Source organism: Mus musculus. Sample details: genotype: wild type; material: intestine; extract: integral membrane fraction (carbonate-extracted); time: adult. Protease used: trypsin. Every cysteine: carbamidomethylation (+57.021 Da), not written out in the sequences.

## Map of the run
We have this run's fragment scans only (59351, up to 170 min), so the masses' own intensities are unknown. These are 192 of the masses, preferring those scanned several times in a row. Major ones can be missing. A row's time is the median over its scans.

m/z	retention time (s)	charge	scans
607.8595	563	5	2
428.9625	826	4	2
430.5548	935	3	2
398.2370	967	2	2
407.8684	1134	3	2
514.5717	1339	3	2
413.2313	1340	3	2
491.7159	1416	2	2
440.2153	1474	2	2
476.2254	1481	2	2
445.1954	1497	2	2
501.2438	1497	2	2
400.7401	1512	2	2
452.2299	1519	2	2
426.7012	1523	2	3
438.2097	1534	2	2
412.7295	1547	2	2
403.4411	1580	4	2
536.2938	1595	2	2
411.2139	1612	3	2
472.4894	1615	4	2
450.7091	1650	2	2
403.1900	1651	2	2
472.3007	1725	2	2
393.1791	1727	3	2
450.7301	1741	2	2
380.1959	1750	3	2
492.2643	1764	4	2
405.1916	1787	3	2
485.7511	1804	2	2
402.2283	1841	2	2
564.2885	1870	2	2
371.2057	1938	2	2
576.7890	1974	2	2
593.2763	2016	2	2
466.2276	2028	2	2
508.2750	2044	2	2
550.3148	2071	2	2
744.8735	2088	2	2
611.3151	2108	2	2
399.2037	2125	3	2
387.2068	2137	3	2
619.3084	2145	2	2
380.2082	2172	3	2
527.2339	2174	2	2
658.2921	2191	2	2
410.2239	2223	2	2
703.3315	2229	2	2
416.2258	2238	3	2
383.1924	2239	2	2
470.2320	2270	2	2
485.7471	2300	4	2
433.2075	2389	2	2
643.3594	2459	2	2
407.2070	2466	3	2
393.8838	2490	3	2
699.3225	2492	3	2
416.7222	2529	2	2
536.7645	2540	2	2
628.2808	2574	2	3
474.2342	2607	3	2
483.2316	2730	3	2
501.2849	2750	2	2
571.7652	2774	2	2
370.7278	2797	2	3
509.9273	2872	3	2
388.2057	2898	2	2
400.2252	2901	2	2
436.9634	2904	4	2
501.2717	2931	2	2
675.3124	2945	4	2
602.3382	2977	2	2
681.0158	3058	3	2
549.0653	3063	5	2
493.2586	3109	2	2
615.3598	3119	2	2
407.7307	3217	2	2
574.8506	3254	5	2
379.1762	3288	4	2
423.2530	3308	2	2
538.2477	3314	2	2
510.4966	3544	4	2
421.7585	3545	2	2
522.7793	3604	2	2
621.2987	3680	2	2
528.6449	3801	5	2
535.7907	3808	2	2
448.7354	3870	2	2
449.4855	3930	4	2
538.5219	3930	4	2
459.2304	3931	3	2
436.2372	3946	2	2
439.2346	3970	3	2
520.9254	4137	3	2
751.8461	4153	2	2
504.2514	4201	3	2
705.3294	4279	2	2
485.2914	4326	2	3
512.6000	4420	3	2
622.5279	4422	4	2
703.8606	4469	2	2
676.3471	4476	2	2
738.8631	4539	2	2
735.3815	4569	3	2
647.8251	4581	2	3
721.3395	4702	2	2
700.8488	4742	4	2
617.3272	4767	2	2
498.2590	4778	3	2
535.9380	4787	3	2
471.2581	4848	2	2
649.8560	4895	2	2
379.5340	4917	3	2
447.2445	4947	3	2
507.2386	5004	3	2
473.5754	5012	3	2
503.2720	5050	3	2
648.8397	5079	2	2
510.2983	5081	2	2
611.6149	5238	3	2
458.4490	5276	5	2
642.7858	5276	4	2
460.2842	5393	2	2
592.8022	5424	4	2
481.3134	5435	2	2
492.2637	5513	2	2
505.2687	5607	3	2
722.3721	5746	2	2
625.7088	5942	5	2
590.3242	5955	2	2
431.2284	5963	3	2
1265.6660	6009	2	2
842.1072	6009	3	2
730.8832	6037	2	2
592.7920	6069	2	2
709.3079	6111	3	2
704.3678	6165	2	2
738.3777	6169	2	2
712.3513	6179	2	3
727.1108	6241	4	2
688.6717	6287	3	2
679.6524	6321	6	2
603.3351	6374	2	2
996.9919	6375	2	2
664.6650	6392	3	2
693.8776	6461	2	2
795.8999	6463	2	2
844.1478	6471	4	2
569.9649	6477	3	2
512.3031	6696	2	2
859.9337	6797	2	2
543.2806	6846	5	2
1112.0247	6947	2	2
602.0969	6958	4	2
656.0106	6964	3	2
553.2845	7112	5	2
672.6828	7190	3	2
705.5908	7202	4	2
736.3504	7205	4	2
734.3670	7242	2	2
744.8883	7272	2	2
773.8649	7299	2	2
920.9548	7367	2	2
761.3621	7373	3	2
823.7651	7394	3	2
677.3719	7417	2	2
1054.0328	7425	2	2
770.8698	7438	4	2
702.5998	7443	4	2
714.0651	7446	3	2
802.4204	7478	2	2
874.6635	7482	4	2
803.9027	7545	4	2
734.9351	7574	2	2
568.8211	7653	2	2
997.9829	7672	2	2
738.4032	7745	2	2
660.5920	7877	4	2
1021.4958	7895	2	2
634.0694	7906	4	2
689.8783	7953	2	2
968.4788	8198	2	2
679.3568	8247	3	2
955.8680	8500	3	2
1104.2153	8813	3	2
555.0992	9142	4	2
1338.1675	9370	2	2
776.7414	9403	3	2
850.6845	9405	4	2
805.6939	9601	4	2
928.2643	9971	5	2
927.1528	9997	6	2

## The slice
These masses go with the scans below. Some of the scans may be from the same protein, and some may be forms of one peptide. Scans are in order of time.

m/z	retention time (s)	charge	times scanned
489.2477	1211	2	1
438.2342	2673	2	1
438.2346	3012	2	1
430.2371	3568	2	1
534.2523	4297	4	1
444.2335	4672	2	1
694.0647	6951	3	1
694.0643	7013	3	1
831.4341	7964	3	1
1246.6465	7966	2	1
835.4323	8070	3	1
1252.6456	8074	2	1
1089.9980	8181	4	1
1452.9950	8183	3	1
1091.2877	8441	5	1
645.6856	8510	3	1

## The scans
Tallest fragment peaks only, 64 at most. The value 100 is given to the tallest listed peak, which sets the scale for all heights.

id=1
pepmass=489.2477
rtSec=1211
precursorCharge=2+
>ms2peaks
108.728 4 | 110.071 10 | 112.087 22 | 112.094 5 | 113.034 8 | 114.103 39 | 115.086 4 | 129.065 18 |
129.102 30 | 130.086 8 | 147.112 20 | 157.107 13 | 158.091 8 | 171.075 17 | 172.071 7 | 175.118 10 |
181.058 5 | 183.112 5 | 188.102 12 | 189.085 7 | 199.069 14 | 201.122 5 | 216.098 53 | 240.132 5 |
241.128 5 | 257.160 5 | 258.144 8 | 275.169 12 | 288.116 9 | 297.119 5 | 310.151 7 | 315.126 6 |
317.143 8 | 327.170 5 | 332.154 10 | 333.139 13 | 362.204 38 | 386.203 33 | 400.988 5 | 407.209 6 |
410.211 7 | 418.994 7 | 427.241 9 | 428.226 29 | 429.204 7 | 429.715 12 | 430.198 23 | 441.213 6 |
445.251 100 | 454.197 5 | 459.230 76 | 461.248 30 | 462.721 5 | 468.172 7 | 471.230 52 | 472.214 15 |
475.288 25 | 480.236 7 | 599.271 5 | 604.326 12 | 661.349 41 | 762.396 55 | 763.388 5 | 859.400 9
Candidate peptides:
- TNTGEISQK	very strong, 99%
Source protein: Aminopeptidase N (Anpep, P97449)
Fragment matches: 129.102 (y1-H2O); 130.086 (y1-NH3); 147.112 (y1); 188.102 (a2); 199.069 (b2-NH3); 216.098 (b2); 257.160 (y2-H2O); 258.144 (y2-NH3); 275.169 (y2); 288.116 (internal TGE); 317.143 (b3); 362.204 (y3); 429.715 (y8-H2O^2); 475.288 (y4); 480.236 (precursor-H2O^2); 599.271 (b6-NH3); 604.326 (y5); 661.349 (y6); 762.396 (y7); 859.400 (y8-NH3)

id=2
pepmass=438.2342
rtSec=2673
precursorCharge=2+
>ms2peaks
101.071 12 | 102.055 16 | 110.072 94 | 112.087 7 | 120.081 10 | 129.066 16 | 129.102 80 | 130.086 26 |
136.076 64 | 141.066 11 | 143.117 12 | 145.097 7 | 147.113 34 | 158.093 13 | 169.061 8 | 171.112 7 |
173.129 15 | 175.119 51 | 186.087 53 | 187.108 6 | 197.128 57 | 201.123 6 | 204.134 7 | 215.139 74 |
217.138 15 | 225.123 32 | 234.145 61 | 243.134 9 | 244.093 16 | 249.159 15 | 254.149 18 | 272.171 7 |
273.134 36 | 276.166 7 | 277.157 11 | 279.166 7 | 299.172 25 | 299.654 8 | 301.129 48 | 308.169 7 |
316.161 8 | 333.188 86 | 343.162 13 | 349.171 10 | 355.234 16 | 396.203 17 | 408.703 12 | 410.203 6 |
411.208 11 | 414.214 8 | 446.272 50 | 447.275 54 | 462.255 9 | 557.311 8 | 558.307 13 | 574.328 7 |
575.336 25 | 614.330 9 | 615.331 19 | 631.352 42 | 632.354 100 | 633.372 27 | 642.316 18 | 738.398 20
Candidate peptides:
- H(ox)FLLDSK	weak, 55%
Source protein: Aminopeptidase N (Anpep, P97449), if the peptide is right
Fragment matches: 110.072 (imm H); 120.081 (imm F); 129.102 (y1-H2O); 130.086 (y1-NH3); 147.113 (y1); 234.145 (y2); 273.134 (a2); 279.166 (y5-H2O^2); 301.129 (b2); 349.171 (y3); 396.203 (b3-H2O); 414.214 (b3); 462.255 (y4); 558.307 (y5-NH3); 575.336 (y5)

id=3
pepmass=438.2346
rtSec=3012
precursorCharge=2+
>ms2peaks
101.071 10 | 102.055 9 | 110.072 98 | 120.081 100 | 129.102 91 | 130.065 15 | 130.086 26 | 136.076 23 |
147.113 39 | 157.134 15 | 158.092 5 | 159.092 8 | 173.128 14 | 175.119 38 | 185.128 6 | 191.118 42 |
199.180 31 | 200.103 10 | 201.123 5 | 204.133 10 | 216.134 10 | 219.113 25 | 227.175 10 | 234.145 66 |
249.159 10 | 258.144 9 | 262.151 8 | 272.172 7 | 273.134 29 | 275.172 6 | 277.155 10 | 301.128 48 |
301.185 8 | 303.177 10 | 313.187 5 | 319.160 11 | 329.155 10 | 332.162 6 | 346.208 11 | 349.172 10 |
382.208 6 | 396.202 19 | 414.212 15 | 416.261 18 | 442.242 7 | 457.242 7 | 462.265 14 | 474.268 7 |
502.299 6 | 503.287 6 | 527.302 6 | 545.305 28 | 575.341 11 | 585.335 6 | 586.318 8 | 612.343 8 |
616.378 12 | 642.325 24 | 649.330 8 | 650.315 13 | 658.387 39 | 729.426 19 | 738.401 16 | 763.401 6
Candidate peptides:
- H(ox)FLLDSK	very weak, 35%
Source protein: Aminopeptidase N (Anpep, P97449), if the peptide is right
Fragment matches: 110.072 (imm H); 120.081 (imm F); 129.102 (y1-H2O); 130.086 (y1-NH3); 147.113 (y1); 199.180 (internal LL-CO); 216.134 (y2-H2O); 227.175 (internal LL); 234.145 (y2); 273.134 (a2); 301.128 (b2); 349.172 (y3); 396.202 (b3-H2O); 414.212 (b3); 527.302 (b4); 575.341 (y5); 642.325 (b5)

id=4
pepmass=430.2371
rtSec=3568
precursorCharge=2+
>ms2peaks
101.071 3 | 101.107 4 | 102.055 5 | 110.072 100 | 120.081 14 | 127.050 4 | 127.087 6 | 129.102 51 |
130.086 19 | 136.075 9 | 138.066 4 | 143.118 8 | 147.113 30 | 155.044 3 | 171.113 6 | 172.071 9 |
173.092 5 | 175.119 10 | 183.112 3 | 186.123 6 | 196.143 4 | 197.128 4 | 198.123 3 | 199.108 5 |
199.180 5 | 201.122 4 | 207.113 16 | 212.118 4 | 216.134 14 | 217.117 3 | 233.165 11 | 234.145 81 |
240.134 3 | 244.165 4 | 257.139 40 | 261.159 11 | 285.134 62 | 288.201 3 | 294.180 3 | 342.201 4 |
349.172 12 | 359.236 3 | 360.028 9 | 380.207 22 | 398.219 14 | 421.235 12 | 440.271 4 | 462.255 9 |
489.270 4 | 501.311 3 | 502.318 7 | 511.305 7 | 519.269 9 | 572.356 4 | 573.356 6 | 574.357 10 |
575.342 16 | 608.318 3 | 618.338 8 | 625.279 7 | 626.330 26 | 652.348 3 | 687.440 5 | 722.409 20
Candidate peptides:
- HFLLDSK	very strong, 99%
Source protein: Aminopeptidase N (Anpep, P97449)
Fragment matches: 101.107 (imm K); 110.072 (imm H); 120.081 (imm F); 129.102 (y1-H2O); 130.086 (y1-NH3); 147.113 (y1); 216.134 (y2-H2O); 217.117 (y2-NH3); 233.165 (internal FL-CO); 234.145 (y2); 257.139 (a2); 261.159 (internal FL); 285.134 (b2); 342.201 (internal LLD); 349.172 (y3); 380.207 (b3-H2O); 398.219 (b3); 421.235 (precursor-H2O^2); 462.255 (y4); 489.270 (internal FLLD); 511.305 (b4); 575.342 (y5); 608.318 (b5-H2O); 626.330 (b5); 722.409 (y6)

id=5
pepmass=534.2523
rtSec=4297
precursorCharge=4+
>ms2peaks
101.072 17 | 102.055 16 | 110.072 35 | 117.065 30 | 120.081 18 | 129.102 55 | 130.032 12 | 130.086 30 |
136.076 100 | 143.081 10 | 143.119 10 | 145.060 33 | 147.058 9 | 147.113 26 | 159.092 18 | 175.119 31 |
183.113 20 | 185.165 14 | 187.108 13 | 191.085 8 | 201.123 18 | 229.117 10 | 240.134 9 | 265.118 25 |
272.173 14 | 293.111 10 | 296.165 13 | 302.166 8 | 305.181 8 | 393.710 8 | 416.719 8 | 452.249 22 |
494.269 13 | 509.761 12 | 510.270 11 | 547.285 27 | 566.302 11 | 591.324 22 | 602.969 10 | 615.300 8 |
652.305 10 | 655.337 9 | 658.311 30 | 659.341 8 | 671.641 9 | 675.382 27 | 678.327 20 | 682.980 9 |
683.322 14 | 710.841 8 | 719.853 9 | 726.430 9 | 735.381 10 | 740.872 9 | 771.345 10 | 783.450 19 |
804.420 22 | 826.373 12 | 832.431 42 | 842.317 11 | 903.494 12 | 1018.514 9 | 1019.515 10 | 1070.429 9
Candidate peptides:
- SGQEDHYWLDVEKNQSAK	very strong, 99%
Source protein: Aminopeptidase N (Anpep, P97449)
Fragment matches: 101.072 (imm Q); 102.055 (imm E); 110.072 (imm H); 117.065 (a2); 129.102 (y1-H2O); 130.086 (y1-NH3); 136.076 (imm Y); 145.060 (b2); 147.113 (y1); 159.092 (imm W); 201.123 (y2-NH3); 229.117 (internal LD); 305.181 (y3); 393.710 (y7-H2O^2); 452.249 (y8^2); 509.761 (y9^2); 547.285 (y5); 566.302 (y10^2); 659.341 (y11^2); 675.382 (y6); 682.980 (y17^3); 740.872 (y12^2); 804.420 (y7); 903.494 (y8); 1018.514 (y9); 1019.515 (y9 isotope)
Apparently also in the isolation window: YNDQHIPGSPFTAR (3+), giving 175.119 (y1); 494.269 (y4); 591.324 (y5); 735.381 (y7); 771.345 (b6); 832.431 (y8)

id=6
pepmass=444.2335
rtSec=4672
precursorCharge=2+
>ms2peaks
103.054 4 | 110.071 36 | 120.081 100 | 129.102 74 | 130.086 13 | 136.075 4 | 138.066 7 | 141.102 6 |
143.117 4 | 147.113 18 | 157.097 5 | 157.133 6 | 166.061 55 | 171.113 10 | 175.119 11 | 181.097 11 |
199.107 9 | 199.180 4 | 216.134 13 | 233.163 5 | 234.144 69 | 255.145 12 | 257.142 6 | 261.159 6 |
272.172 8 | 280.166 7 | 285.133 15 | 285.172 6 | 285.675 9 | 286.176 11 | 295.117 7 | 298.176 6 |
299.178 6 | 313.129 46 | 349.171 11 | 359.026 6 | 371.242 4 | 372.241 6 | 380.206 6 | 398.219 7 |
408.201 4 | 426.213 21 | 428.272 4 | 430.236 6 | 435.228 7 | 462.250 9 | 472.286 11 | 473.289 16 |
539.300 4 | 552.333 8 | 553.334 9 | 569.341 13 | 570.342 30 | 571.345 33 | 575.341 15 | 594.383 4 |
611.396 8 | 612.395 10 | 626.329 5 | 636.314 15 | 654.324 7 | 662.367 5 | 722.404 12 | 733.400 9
Compared with scan 4, this peptide measures about 27.99 Da heavier. Recurring here: that scan's y1, y2, y3, y4, y5 and y6. Shifted by that mass: scan 4's b2 to 313.129, b3 to 426.213, b4 to 539.300, b5 to 654.324.
Candidate peptides:
- (fo)-HFLLDSK	strong, 90%
Source protein: Aminopeptidase N (Anpep, P97449)
Fragment matches: 110.071 (imm H); 120.081 (imm F); 129.102 (y1-H2O); 130.086 (y1-NH3); 138.066 (a1); 147.113 (y1); 166.061 (b1); 216.134 (y2-H2O); 233.163 (internal FL-CO); 234.144 (y2); 261.159 (internal FL); 285.133 (a2); 295.117 (b2-H2O); 313.129 (b2); 349.171 (y3); 398.219 (a3); 408.201 (b3-H2O); 426.213 (b3); 435.228 (precursor-H2O^2); 462.250 (y4); 539.300 (b4); 575.341 (y5); 626.329 (a5); 636.314 (b5-H2O); 654.324 (b5); 722.404 (y6)

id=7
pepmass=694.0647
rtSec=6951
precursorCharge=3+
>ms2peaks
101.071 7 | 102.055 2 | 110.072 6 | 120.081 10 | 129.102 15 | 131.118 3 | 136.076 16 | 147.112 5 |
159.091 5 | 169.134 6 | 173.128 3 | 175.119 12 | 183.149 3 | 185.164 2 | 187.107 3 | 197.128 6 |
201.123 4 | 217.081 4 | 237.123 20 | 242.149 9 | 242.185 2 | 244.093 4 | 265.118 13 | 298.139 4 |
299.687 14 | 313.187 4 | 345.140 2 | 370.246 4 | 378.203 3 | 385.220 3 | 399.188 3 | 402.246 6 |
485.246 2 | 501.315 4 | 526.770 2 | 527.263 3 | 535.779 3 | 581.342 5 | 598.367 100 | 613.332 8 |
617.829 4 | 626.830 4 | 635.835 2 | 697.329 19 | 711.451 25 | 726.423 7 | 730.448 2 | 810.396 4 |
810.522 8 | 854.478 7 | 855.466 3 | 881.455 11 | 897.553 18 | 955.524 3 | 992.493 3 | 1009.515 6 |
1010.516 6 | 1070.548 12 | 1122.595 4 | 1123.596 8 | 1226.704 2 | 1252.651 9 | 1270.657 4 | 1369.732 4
Candidate peptides:
- KLQN(deam)QLQTDLSVIPVINR	moderate, 65%
- KLQNQ(deam)LQTDLSVIPVINR	very weak, 30%
The site of the modification is ambiguous.
Source protein: Aminopeptidase N (Anpep, P97449)
Fragment matches under the best match: 101.071 (imm Q); 169.134 (internal PV-CO); 173.128 (internal LS-CO); 175.119 (y1); 187.107 (internal SV); 197.128 (internal PV); 201.123 (internal LS); 217.081 (internal TD); 242.149 (internal LQ); 242.185 (b2); 244.093 (internal QN(deam)); 299.687 (y5^2); 345.140 (internal QTD); 370.246 (b3); 385.220 (y3-NH3); 402.246 (y3); 501.315 (y4); 526.770 (b9-H2O^2); 527.263 (b9-NH3^2); 535.779 (b9^2); 581.342 (y5-NH3); 598.367 (y5); 613.332 (b5); 626.830 (b11-H2O^2); 635.835 (b11^2); 711.451 (y6); 726.423 (b6); 810.522 (y7); 854.478 (b7); 897.553 (y8); 955.524 (b8); 1070.548 (b9); 1226.704 (y11); 1252.651 (b11-H2O); 1270.657 (b11); 1369.732 (b12)

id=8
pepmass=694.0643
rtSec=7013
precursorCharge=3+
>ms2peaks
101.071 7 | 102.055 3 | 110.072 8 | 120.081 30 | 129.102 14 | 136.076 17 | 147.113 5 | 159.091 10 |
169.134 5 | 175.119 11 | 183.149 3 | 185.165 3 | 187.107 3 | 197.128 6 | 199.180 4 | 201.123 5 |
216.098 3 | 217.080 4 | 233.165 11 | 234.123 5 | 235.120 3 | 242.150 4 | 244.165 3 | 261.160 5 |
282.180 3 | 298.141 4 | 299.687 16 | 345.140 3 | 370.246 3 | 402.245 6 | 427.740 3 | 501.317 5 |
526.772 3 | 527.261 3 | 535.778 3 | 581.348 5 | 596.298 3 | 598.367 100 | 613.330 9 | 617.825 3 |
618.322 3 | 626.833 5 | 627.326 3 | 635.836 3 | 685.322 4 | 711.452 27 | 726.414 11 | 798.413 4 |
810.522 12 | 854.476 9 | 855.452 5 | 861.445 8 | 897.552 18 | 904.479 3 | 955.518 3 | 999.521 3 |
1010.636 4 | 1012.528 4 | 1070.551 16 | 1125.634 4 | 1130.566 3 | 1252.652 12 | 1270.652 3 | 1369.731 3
Candidate peptides:
- KLQN(deam)QLQTDLSVIPVINR	weak, 60%
- KLQNQ(deam)LQTDLSVIPVINR	very weak, 35%
The site of the modification is ambiguous.
Source protein: Aminopeptidase N (Anpep, P97449)
Fragment matches under the best match: 101.071 (imm Q); 169.134 (internal PV-CO); 175.119 (y1); 187.107 (internal SV); 197.128 (internal PV); 201.123 (internal LS); 217.080 (internal TD); 242.150 (internal LQ); 299.687 (y5^2); 345.140 (internal QTD); 370.246 (b3); 402.245 (y3); 427.740 (b7^2); 501.317 (y4); 526.772 (b9-H2O^2); 527.261 (b9-NH3^2); 535.778 (b9^2); 596.298 (b5-NH3); 598.367 (y5); 613.330 (b5); 626.833 (b11-H2O^2); 627.326 (b11-NH3^2); 635.836 (b11^2); 711.452 (y6); 726.414 (b6); 810.522 (y7); 854.476 (b7); 897.552 (y8); 955.518 (b8); 1010.636 (y9); 1070.551 (b9); 1252.652 (b11-H2O); 1369.731 (b12)

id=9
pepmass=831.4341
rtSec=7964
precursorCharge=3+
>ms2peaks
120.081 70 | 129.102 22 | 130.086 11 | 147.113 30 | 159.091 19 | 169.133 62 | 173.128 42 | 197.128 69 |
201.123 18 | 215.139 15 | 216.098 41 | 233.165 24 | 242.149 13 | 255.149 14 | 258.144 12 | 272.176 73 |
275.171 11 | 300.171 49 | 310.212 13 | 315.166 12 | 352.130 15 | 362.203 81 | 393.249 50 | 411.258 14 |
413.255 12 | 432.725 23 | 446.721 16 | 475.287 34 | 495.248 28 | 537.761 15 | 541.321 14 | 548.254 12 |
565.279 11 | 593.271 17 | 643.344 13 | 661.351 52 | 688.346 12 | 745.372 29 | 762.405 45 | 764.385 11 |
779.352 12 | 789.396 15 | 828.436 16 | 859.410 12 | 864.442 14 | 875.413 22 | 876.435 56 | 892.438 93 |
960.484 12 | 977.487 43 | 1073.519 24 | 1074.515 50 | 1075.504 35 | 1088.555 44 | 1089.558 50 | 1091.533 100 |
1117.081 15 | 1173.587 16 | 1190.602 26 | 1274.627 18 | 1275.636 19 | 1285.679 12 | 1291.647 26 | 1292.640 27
Compared with scan 1, this peptide measures about 1514.80 Da heavier. Shared peaks include scan 1's y1, y2, y3, y4, y6 and y7.
Candidate peptides:
- WILQM(ox)GFPVITVNTNTGEISQK	very strong, 99%
Source protein: Aminopeptidase N (Anpep, P97449)
Fragment matches: 120.081 (imm F); 129.102 (y1-H2O); 130.086 (y1-NH3); 147.113 (y1); 159.091 (imm W); 169.133 (internal PV-CO); 173.128 (internal TV-CO); 197.128 (internal PV); 201.123 (internal TV); 215.139 (internal IT); 216.098 (internal NT); 242.149 (internal LQ); 258.144 (y2-NH3); 272.176 (a2); 275.171 (y2); 300.171 (b2); 310.212 (internal PVI); 315.166 (internal TVN); 352.130 (internal M(ox)GF); 362.203 (y3); 411.258 (internal PVIT); 413.255 (b3); 475.287 (y4); 537.761 (y10-NH3^2); 643.344 (y6-H2O); 661.351 (y6); 688.346 (b5); 745.372 (b6); 762.405 (y7); 828.436 (b7-CH4SO); 859.410 (y8-NH3); 864.442 (a7); 875.413 (b7-NH3); 876.435 (y8); 892.438 (b7); 977.487 (y9); 1073.519 (y10-H2O); 1074.515 (y10-NH3); 1088.555 (b9); 1089.558 (b9 isotope); 1091.533 (y10); 1190.602 (y11); 1274.627 (y12-NH3); 1275.636 (y12-NH3 isotope); 1291.647 (y12); 1292.640 (y12 isotope)

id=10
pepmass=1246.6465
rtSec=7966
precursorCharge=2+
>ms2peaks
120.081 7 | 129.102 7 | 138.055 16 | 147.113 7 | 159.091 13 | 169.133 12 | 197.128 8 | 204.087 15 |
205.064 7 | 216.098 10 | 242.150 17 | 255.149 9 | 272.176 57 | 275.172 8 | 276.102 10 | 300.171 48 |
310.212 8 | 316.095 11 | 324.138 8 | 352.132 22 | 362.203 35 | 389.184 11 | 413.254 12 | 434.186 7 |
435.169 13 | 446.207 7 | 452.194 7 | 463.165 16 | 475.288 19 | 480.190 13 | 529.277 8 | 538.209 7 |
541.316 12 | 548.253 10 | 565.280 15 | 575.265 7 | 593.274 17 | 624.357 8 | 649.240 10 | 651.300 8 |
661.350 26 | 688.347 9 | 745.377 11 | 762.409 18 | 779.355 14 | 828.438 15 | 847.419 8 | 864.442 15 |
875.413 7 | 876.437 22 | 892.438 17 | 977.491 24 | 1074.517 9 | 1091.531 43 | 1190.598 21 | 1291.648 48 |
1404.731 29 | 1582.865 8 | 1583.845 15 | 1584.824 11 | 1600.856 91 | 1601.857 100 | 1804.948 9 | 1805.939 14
The same neutral mass as scan 9, at another charge and at about the same time. Recurring here: that scan's y3, y4, y6, y8, y9, y10, y11 and y12.
Candidate peptides:
- WILQM(ox)GFPVITVNTNTGEISQK	very strong, 99%
Source protein: Aminopeptidase N (Anpep, P97449)
Fragment matches: 120.081 (imm F); 129.102 (y1-H2O); 147.113 (y1); 159.091 (imm W); 169.133 (internal PV-CO); 197.128 (internal PV); 205.064 (internal M(ox)G); 216.098 (internal NT); 242.150 (internal LQ); 272.176 (a2); 275.172 (y2); 276.102 (internal QM(ox)); 300.171 (b2); 310.212 (internal PVI); 352.132 (internal M(ox)GF); 362.203 (y3); 389.184 (internal LQM(ox)); 413.254 (b3); 446.207 (internal LQM(ox)G); 475.288 (y4); 480.190 (internal QM(ox)GF); 541.316 (b4); 661.350 (y6); 688.347 (b5); 828.438 (b7-CH4SO); 864.442 (a7); 875.413 (b7-NH3); 876.437 (y8); 892.438 (b7); 977.491 (y9); 1091.531 (y10); 1190.598 (y11); 1291.648 (y12); 1404.731 (y13); 1600.856 (y15); 1601.857 (y15 isotope); 1804.948 (y17); 1805.939 (y17 isotope)

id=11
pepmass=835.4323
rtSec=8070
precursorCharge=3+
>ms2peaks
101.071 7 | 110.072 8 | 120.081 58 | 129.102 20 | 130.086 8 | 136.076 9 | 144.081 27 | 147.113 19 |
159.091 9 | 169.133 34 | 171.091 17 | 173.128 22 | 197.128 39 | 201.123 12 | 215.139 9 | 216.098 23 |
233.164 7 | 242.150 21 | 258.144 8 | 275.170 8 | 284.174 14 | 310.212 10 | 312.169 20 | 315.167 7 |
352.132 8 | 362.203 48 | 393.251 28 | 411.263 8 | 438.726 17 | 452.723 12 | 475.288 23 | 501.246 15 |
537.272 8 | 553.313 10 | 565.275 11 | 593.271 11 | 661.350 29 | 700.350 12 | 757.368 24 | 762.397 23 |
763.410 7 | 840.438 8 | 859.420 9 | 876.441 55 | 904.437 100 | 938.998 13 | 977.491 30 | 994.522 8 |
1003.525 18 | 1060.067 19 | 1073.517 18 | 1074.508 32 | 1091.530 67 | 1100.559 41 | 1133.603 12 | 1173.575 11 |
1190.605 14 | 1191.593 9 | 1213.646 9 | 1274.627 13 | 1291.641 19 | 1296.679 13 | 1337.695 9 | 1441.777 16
Relative to scan 9, this peptide measures about 11.99 Da heavier. The peaks in common include that scan's y4, y6, y7, y8, y9, y10, y11 and y12. Shifted by that mass: scan 9's b5 to 700.350, b6 to 757.368, b7 to 904.437, b9 to 1100.559.
Candidate peptides:
- (fo)-WILQMGFPVITVNTNTGEISQK	moderate, 80%
Source protein: Aminopeptidase N (Anpep, P97449), if the peptide is right
Fragment matches: 101.071 (imm Q); 120.081 (imm F); 129.102 (y1-H2O); 130.086 (y1-NH3); 147.113 (y1); 159.091 (imm W); 169.133 (internal PV-CO); 173.128 (internal TV-CO); 197.128 (internal PV); 201.123 (internal TV); 215.139 (internal IT); 216.098 (internal NT); 242.150 (internal LQ); 258.144 (y2-NH3); 275.170 (y2); 310.212 (internal PVI); 315.167 (internal TVN); 362.203 (y3); 438.726 (y8^2); 475.288 (y4); 661.350 (y6); 700.350 (b5); 757.368 (b6); 762.397 (y7); 859.420 (y8-NH3); 876.441 (y8); 904.437 (b7); 977.491 (y9); 1073.517 (y10-H2O); 1074.508 (y10-NH3); 1091.530 (y10); 1100.559 (b9); 1173.575 (y11-NH3); 1190.605 (y11); 1213.646 (b10); 1274.627 (y12-NH3); 1291.641 (y12); 1296.679 (b11-H2O)

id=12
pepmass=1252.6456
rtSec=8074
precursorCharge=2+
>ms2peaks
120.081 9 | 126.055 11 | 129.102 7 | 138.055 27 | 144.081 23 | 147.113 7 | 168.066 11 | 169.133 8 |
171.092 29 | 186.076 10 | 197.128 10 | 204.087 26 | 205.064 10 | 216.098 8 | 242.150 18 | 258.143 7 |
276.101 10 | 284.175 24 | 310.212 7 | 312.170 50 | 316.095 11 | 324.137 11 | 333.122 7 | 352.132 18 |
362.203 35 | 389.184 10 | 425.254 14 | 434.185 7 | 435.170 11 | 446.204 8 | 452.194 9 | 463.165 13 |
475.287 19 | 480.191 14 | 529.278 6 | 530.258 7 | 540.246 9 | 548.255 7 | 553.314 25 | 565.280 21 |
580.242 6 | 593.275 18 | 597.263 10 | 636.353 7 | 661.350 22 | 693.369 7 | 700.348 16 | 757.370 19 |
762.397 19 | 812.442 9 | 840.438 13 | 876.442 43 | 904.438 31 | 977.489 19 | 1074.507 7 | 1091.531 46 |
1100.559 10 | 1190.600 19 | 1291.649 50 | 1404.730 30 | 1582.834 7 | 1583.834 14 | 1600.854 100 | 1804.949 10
Against scan 9, the neutral mass is about 12.00 Da heavier. The peaks in common include scan 9's y4, y6, y7, y8, y9, y10, y11 and y12. Shifted by that mass: that scan's b5 to 700.348, b6 to 757.370, b7 to 904.438, b9 to 1100.559.
Candidate peptides:
- (fo)-WILQMGFPVITVNTNTGEISQK	moderate, 80%
Source protein: Aminopeptidase N (Anpep, P97449), if the peptide is right
Fragment matches: 120.081 (imm F); 129.102 (y1-H2O); 147.113 (y1); 169.133 (internal PV-CO); 197.128 (internal PV); 216.098 (internal NT); 242.150 (internal LQ); 258.143 (y2-NH3); 310.212 (internal PVI); 362.203 (y3); 475.287 (y4); 661.350 (y6); 700.348 (b5); 757.370 (b6); 762.397 (y7); 876.442 (y8); 904.438 (b7); 977.489 (y9); 1074.507 (y10-NH3); 1091.531 (y10); 1100.559 (b9); 1190.600 (y11); 1291.649 (y12); 1404.730 (y13); 1582.834 (y15-H2O); 1583.834 (y15-NH3); 1600.854 (y15); 1804.949 (y17)

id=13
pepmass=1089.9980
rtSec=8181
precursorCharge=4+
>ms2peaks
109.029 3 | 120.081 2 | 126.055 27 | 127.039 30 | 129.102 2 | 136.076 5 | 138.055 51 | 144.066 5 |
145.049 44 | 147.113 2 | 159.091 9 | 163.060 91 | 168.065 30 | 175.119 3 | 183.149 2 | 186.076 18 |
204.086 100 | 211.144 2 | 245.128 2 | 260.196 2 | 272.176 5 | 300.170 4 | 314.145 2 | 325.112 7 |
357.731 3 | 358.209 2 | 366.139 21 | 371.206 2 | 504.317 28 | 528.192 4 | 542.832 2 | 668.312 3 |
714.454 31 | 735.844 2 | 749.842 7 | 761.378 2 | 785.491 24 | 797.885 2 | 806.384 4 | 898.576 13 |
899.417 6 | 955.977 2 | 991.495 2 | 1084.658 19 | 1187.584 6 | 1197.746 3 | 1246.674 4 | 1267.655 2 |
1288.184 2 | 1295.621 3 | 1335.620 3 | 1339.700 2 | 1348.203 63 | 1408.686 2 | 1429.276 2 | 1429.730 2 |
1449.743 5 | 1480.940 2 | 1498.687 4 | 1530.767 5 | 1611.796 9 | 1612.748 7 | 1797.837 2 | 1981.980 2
Candidate peptides:
- SN(HexNAc2Hex9)VTRPSEFNYIWIAPIPFLK	strong, 90%
Source protein: Aminopeptidase N (Anpep, P97449)
Fragment matches: 120.081 (imm F); 129.102 (y1-H2O); 136.076 (imm Y); 138.055 (HexNAc fragment); 144.066 (HexNAc fragment); 147.113 (y1); 159.091 (imm W); 168.065 (HexNAc-2H2O); 183.149 (internal PI-CO); 186.076 (HexNAc-H2O); 204.086 (HexNAc); 211.144 (internal PI); 245.128 (internal PF); 260.196 (y2); 272.176 (internal IW-CO); 300.170 (internal IW); 357.731 (y6^2); 358.209 (internal IPF); 366.139 (HexHexNAc); 371.206 (internal WIA); 504.317 (y4); 528.192 (Hex2HexNAc); 542.832 (y9^2); 714.454 (y6); 785.491 (y7); 797.885 (b13^2); 898.576 (y8); 1084.658 (y9); 1197.746 (y10); 1246.674 (Y0^2); 1348.203 (Y1^2); 1408.686 (b12); 1449.743 (Y2^2); 1530.767 (Y3^2); 1611.796 (Y4^2)

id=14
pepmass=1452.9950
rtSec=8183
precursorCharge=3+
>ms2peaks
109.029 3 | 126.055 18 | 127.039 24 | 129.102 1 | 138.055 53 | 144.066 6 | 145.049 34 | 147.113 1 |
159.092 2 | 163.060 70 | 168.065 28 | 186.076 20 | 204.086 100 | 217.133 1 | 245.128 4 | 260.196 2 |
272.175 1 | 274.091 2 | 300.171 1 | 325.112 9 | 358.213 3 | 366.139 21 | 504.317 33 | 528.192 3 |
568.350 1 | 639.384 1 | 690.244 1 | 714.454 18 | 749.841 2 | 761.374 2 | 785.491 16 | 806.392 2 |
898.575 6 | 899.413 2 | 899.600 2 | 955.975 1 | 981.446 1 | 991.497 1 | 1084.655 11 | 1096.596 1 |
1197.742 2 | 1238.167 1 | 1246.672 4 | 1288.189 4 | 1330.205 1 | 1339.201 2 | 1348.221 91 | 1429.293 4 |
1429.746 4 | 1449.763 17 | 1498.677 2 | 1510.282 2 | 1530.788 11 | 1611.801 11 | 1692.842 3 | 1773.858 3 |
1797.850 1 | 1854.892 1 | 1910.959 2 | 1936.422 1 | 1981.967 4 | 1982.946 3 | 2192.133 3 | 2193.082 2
Candidate peptides:
- SN(HexNAc2Hex9)VTRPSEFNYIWIAPIPFLK	strong, 90%
Source protein: Aminopeptidase N (Anpep, P97449)
Fragment matches: 129.102 (y1-H2O); 138.055 (HexNAc fragment); 144.066 (HexNAc fragment); 147.113 (y1); 159.092 (imm W); 168.065 (HexNAc-2H2O); 186.076 (HexNAc-H2O); 204.086 (HexNAc); 217.133 (internal PF-CO); 245.128 (internal PF); 260.196 (y2); 272.175 (internal IW-CO); 300.171 (internal IW); 358.213 (internal IPF); 366.139 (HexHexNAc); 504.317 (y4); 528.192 (Hex2HexNAc); 568.350 (internal PIPFL); 714.454 (y6); 785.491 (y7); 898.575 (y8); 1084.655 (y9); 1096.596 (y18^2); 1197.742 (y10); 1246.672 (Y0^2); 1348.221 (Y1^2); 1530.788 (Y3^2); 1611.801 (Y4^2); 1692.842 (Y5^2)

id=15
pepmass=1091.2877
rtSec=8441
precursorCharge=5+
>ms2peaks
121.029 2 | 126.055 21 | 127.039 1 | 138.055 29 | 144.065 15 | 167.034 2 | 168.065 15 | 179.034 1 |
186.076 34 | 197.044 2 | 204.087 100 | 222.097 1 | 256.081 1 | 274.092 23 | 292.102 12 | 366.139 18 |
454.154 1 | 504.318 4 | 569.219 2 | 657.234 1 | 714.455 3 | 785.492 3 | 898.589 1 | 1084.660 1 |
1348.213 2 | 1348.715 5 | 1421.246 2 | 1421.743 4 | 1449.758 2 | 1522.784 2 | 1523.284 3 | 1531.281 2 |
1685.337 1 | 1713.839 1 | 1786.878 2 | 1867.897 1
Candidate peptides:
- SN(HexNAc7Hex5Fuc1NeuAc2)VTRPSEFNYIWIAPIPFLK	strong, 90%
Source protein: Aminopeptidase N (Anpep, P97449)
Fragment matches: 138.055 (HexNAc fragment); 144.065 (HexNAc fragment); 168.065 (HexNAc-2H2O); 186.076 (HexNAc-H2O); 204.087 (HexNAc); 274.092 (NeuAc-H2O); 292.102 (NeuAc); 366.139 (HexHexNAc); 504.318 (y4); 657.234 (HexHexNAcNeuAc); 714.455 (y6); 785.492 (y7); 1084.660 (y9); 1348.213 (Y1^2); 1348.715 (Y1^2 isotope); 1421.246 (Y1+Fuc^2); 1421.743 (Y1+Fuc^2 isotope); 1449.758 (Y2^2); 1522.784 (Y2+Fuc^2); 1523.284 (Y2+Fuc^2 isotope)

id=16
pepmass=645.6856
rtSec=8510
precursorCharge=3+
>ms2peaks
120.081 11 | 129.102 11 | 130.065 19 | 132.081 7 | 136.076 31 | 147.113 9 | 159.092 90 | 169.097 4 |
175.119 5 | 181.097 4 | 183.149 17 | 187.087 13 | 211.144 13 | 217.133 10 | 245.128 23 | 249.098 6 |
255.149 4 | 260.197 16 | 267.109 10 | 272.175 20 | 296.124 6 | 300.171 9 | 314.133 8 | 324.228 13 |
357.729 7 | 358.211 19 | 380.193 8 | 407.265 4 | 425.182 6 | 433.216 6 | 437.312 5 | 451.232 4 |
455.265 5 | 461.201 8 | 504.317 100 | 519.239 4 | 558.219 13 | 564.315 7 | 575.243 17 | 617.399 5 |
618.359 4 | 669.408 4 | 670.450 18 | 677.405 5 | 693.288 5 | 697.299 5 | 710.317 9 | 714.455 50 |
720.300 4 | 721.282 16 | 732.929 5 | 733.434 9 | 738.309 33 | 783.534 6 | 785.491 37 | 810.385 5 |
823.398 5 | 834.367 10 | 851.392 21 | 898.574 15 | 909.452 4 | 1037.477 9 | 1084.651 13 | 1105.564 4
Candidate peptides:
- PSEFNYIWIAPIPFLK	very strong, 99%
Source protein: Aminopeptidase N (Anpep, P97449)
Fragment matches: 120.081 (imm F); 129.102 (y1-H2O); 136.076 (imm Y); 147.113 (y1); 159.092 (imm W); 169.097 (internal AP); 183.149 (internal PI-CO); 211.144 (internal PI); 217.133 (internal PF-CO); 245.128 (internal PF); 260.197 (y2); 272.175 (internal IW-CO); 296.124 (b3-H2O); 300.171 (internal IW); 314.133 (b3); 357.729 (y6^2); 358.211 (internal IPF); 407.265 (y3); 425.182 (internal FNY); 455.265 (internal PIPF); 461.201 (b4); 504.317 (y4); 558.219 (b5-NH3); 575.243 (b5); 617.399 (y5); 710.317 (a6); 714.455 (y6); 720.300 (b6-H2O); 721.282 (b6-NH3); 738.309 (b6); 785.491 (y7); 823.398 (a7); 834.367 (b7-NH3); 851.392 (b7); 898.574 (y8); 1037.477 (b8); 1084.651 (y9)

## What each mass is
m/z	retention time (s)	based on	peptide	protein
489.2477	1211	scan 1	TNTGEISQK	Anpep
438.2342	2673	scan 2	H(ox)FLLDSK (uncertain)	Anpep, if the peptide is right
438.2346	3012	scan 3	H(ox)FLLDSK (only a guess)	Anpep, if the peptide is right
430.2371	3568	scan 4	HFLLDSK	Anpep
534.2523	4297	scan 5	SGQEDHYWLDVEKNQSAK	Anpep
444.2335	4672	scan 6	(fo)-HFLLDSK	Anpep
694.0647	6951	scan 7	KLQN(deam)QLQTDLSVIPVINR (site uncertain)	Anpep
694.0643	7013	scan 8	KLQN(deam)QLQTDLSVIPVINR (site uncertain)	Anpep
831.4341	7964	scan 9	WILQM(ox)GFPVITVNTNTGEISQK	Anpep
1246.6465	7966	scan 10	WILQM(ox)GFPVITVNTNTGEISQK	Anpep
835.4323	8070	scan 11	(fo)-WILQMGFPVITVNTNTGEISQK (uncertain)	Anpep, if the peptide is right
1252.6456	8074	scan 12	(fo)-WILQMGFPVITVNTNTGEISQK (uncertain)	Anpep, if the peptide is right
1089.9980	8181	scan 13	SN(HexNAc2Hex9)VTRPSEFNYIWIAPIPFLK	Anpep
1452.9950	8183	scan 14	SN(HexNAc2Hex9)VTRPSEFNYIWIAPIPFLK	Anpep
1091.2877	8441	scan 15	SN(HexNAc7Hex5Fuc1NeuAc2)VTRPSEFNYIWIAPIPFLK	Anpep
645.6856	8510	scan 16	PSEFNYIWIAPIPFLK	Anpep

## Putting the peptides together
- Scans 1, 4, 5, 6, 7, 8, 9, 10, 13, 14, 15 and 16: 7 peptides of Aminopeptidase N (Anpep, P97449). These scans cover residues 543-610 and 640-657 of its 966 residues. Scans 2, 3, 11 and 12 may belong here too.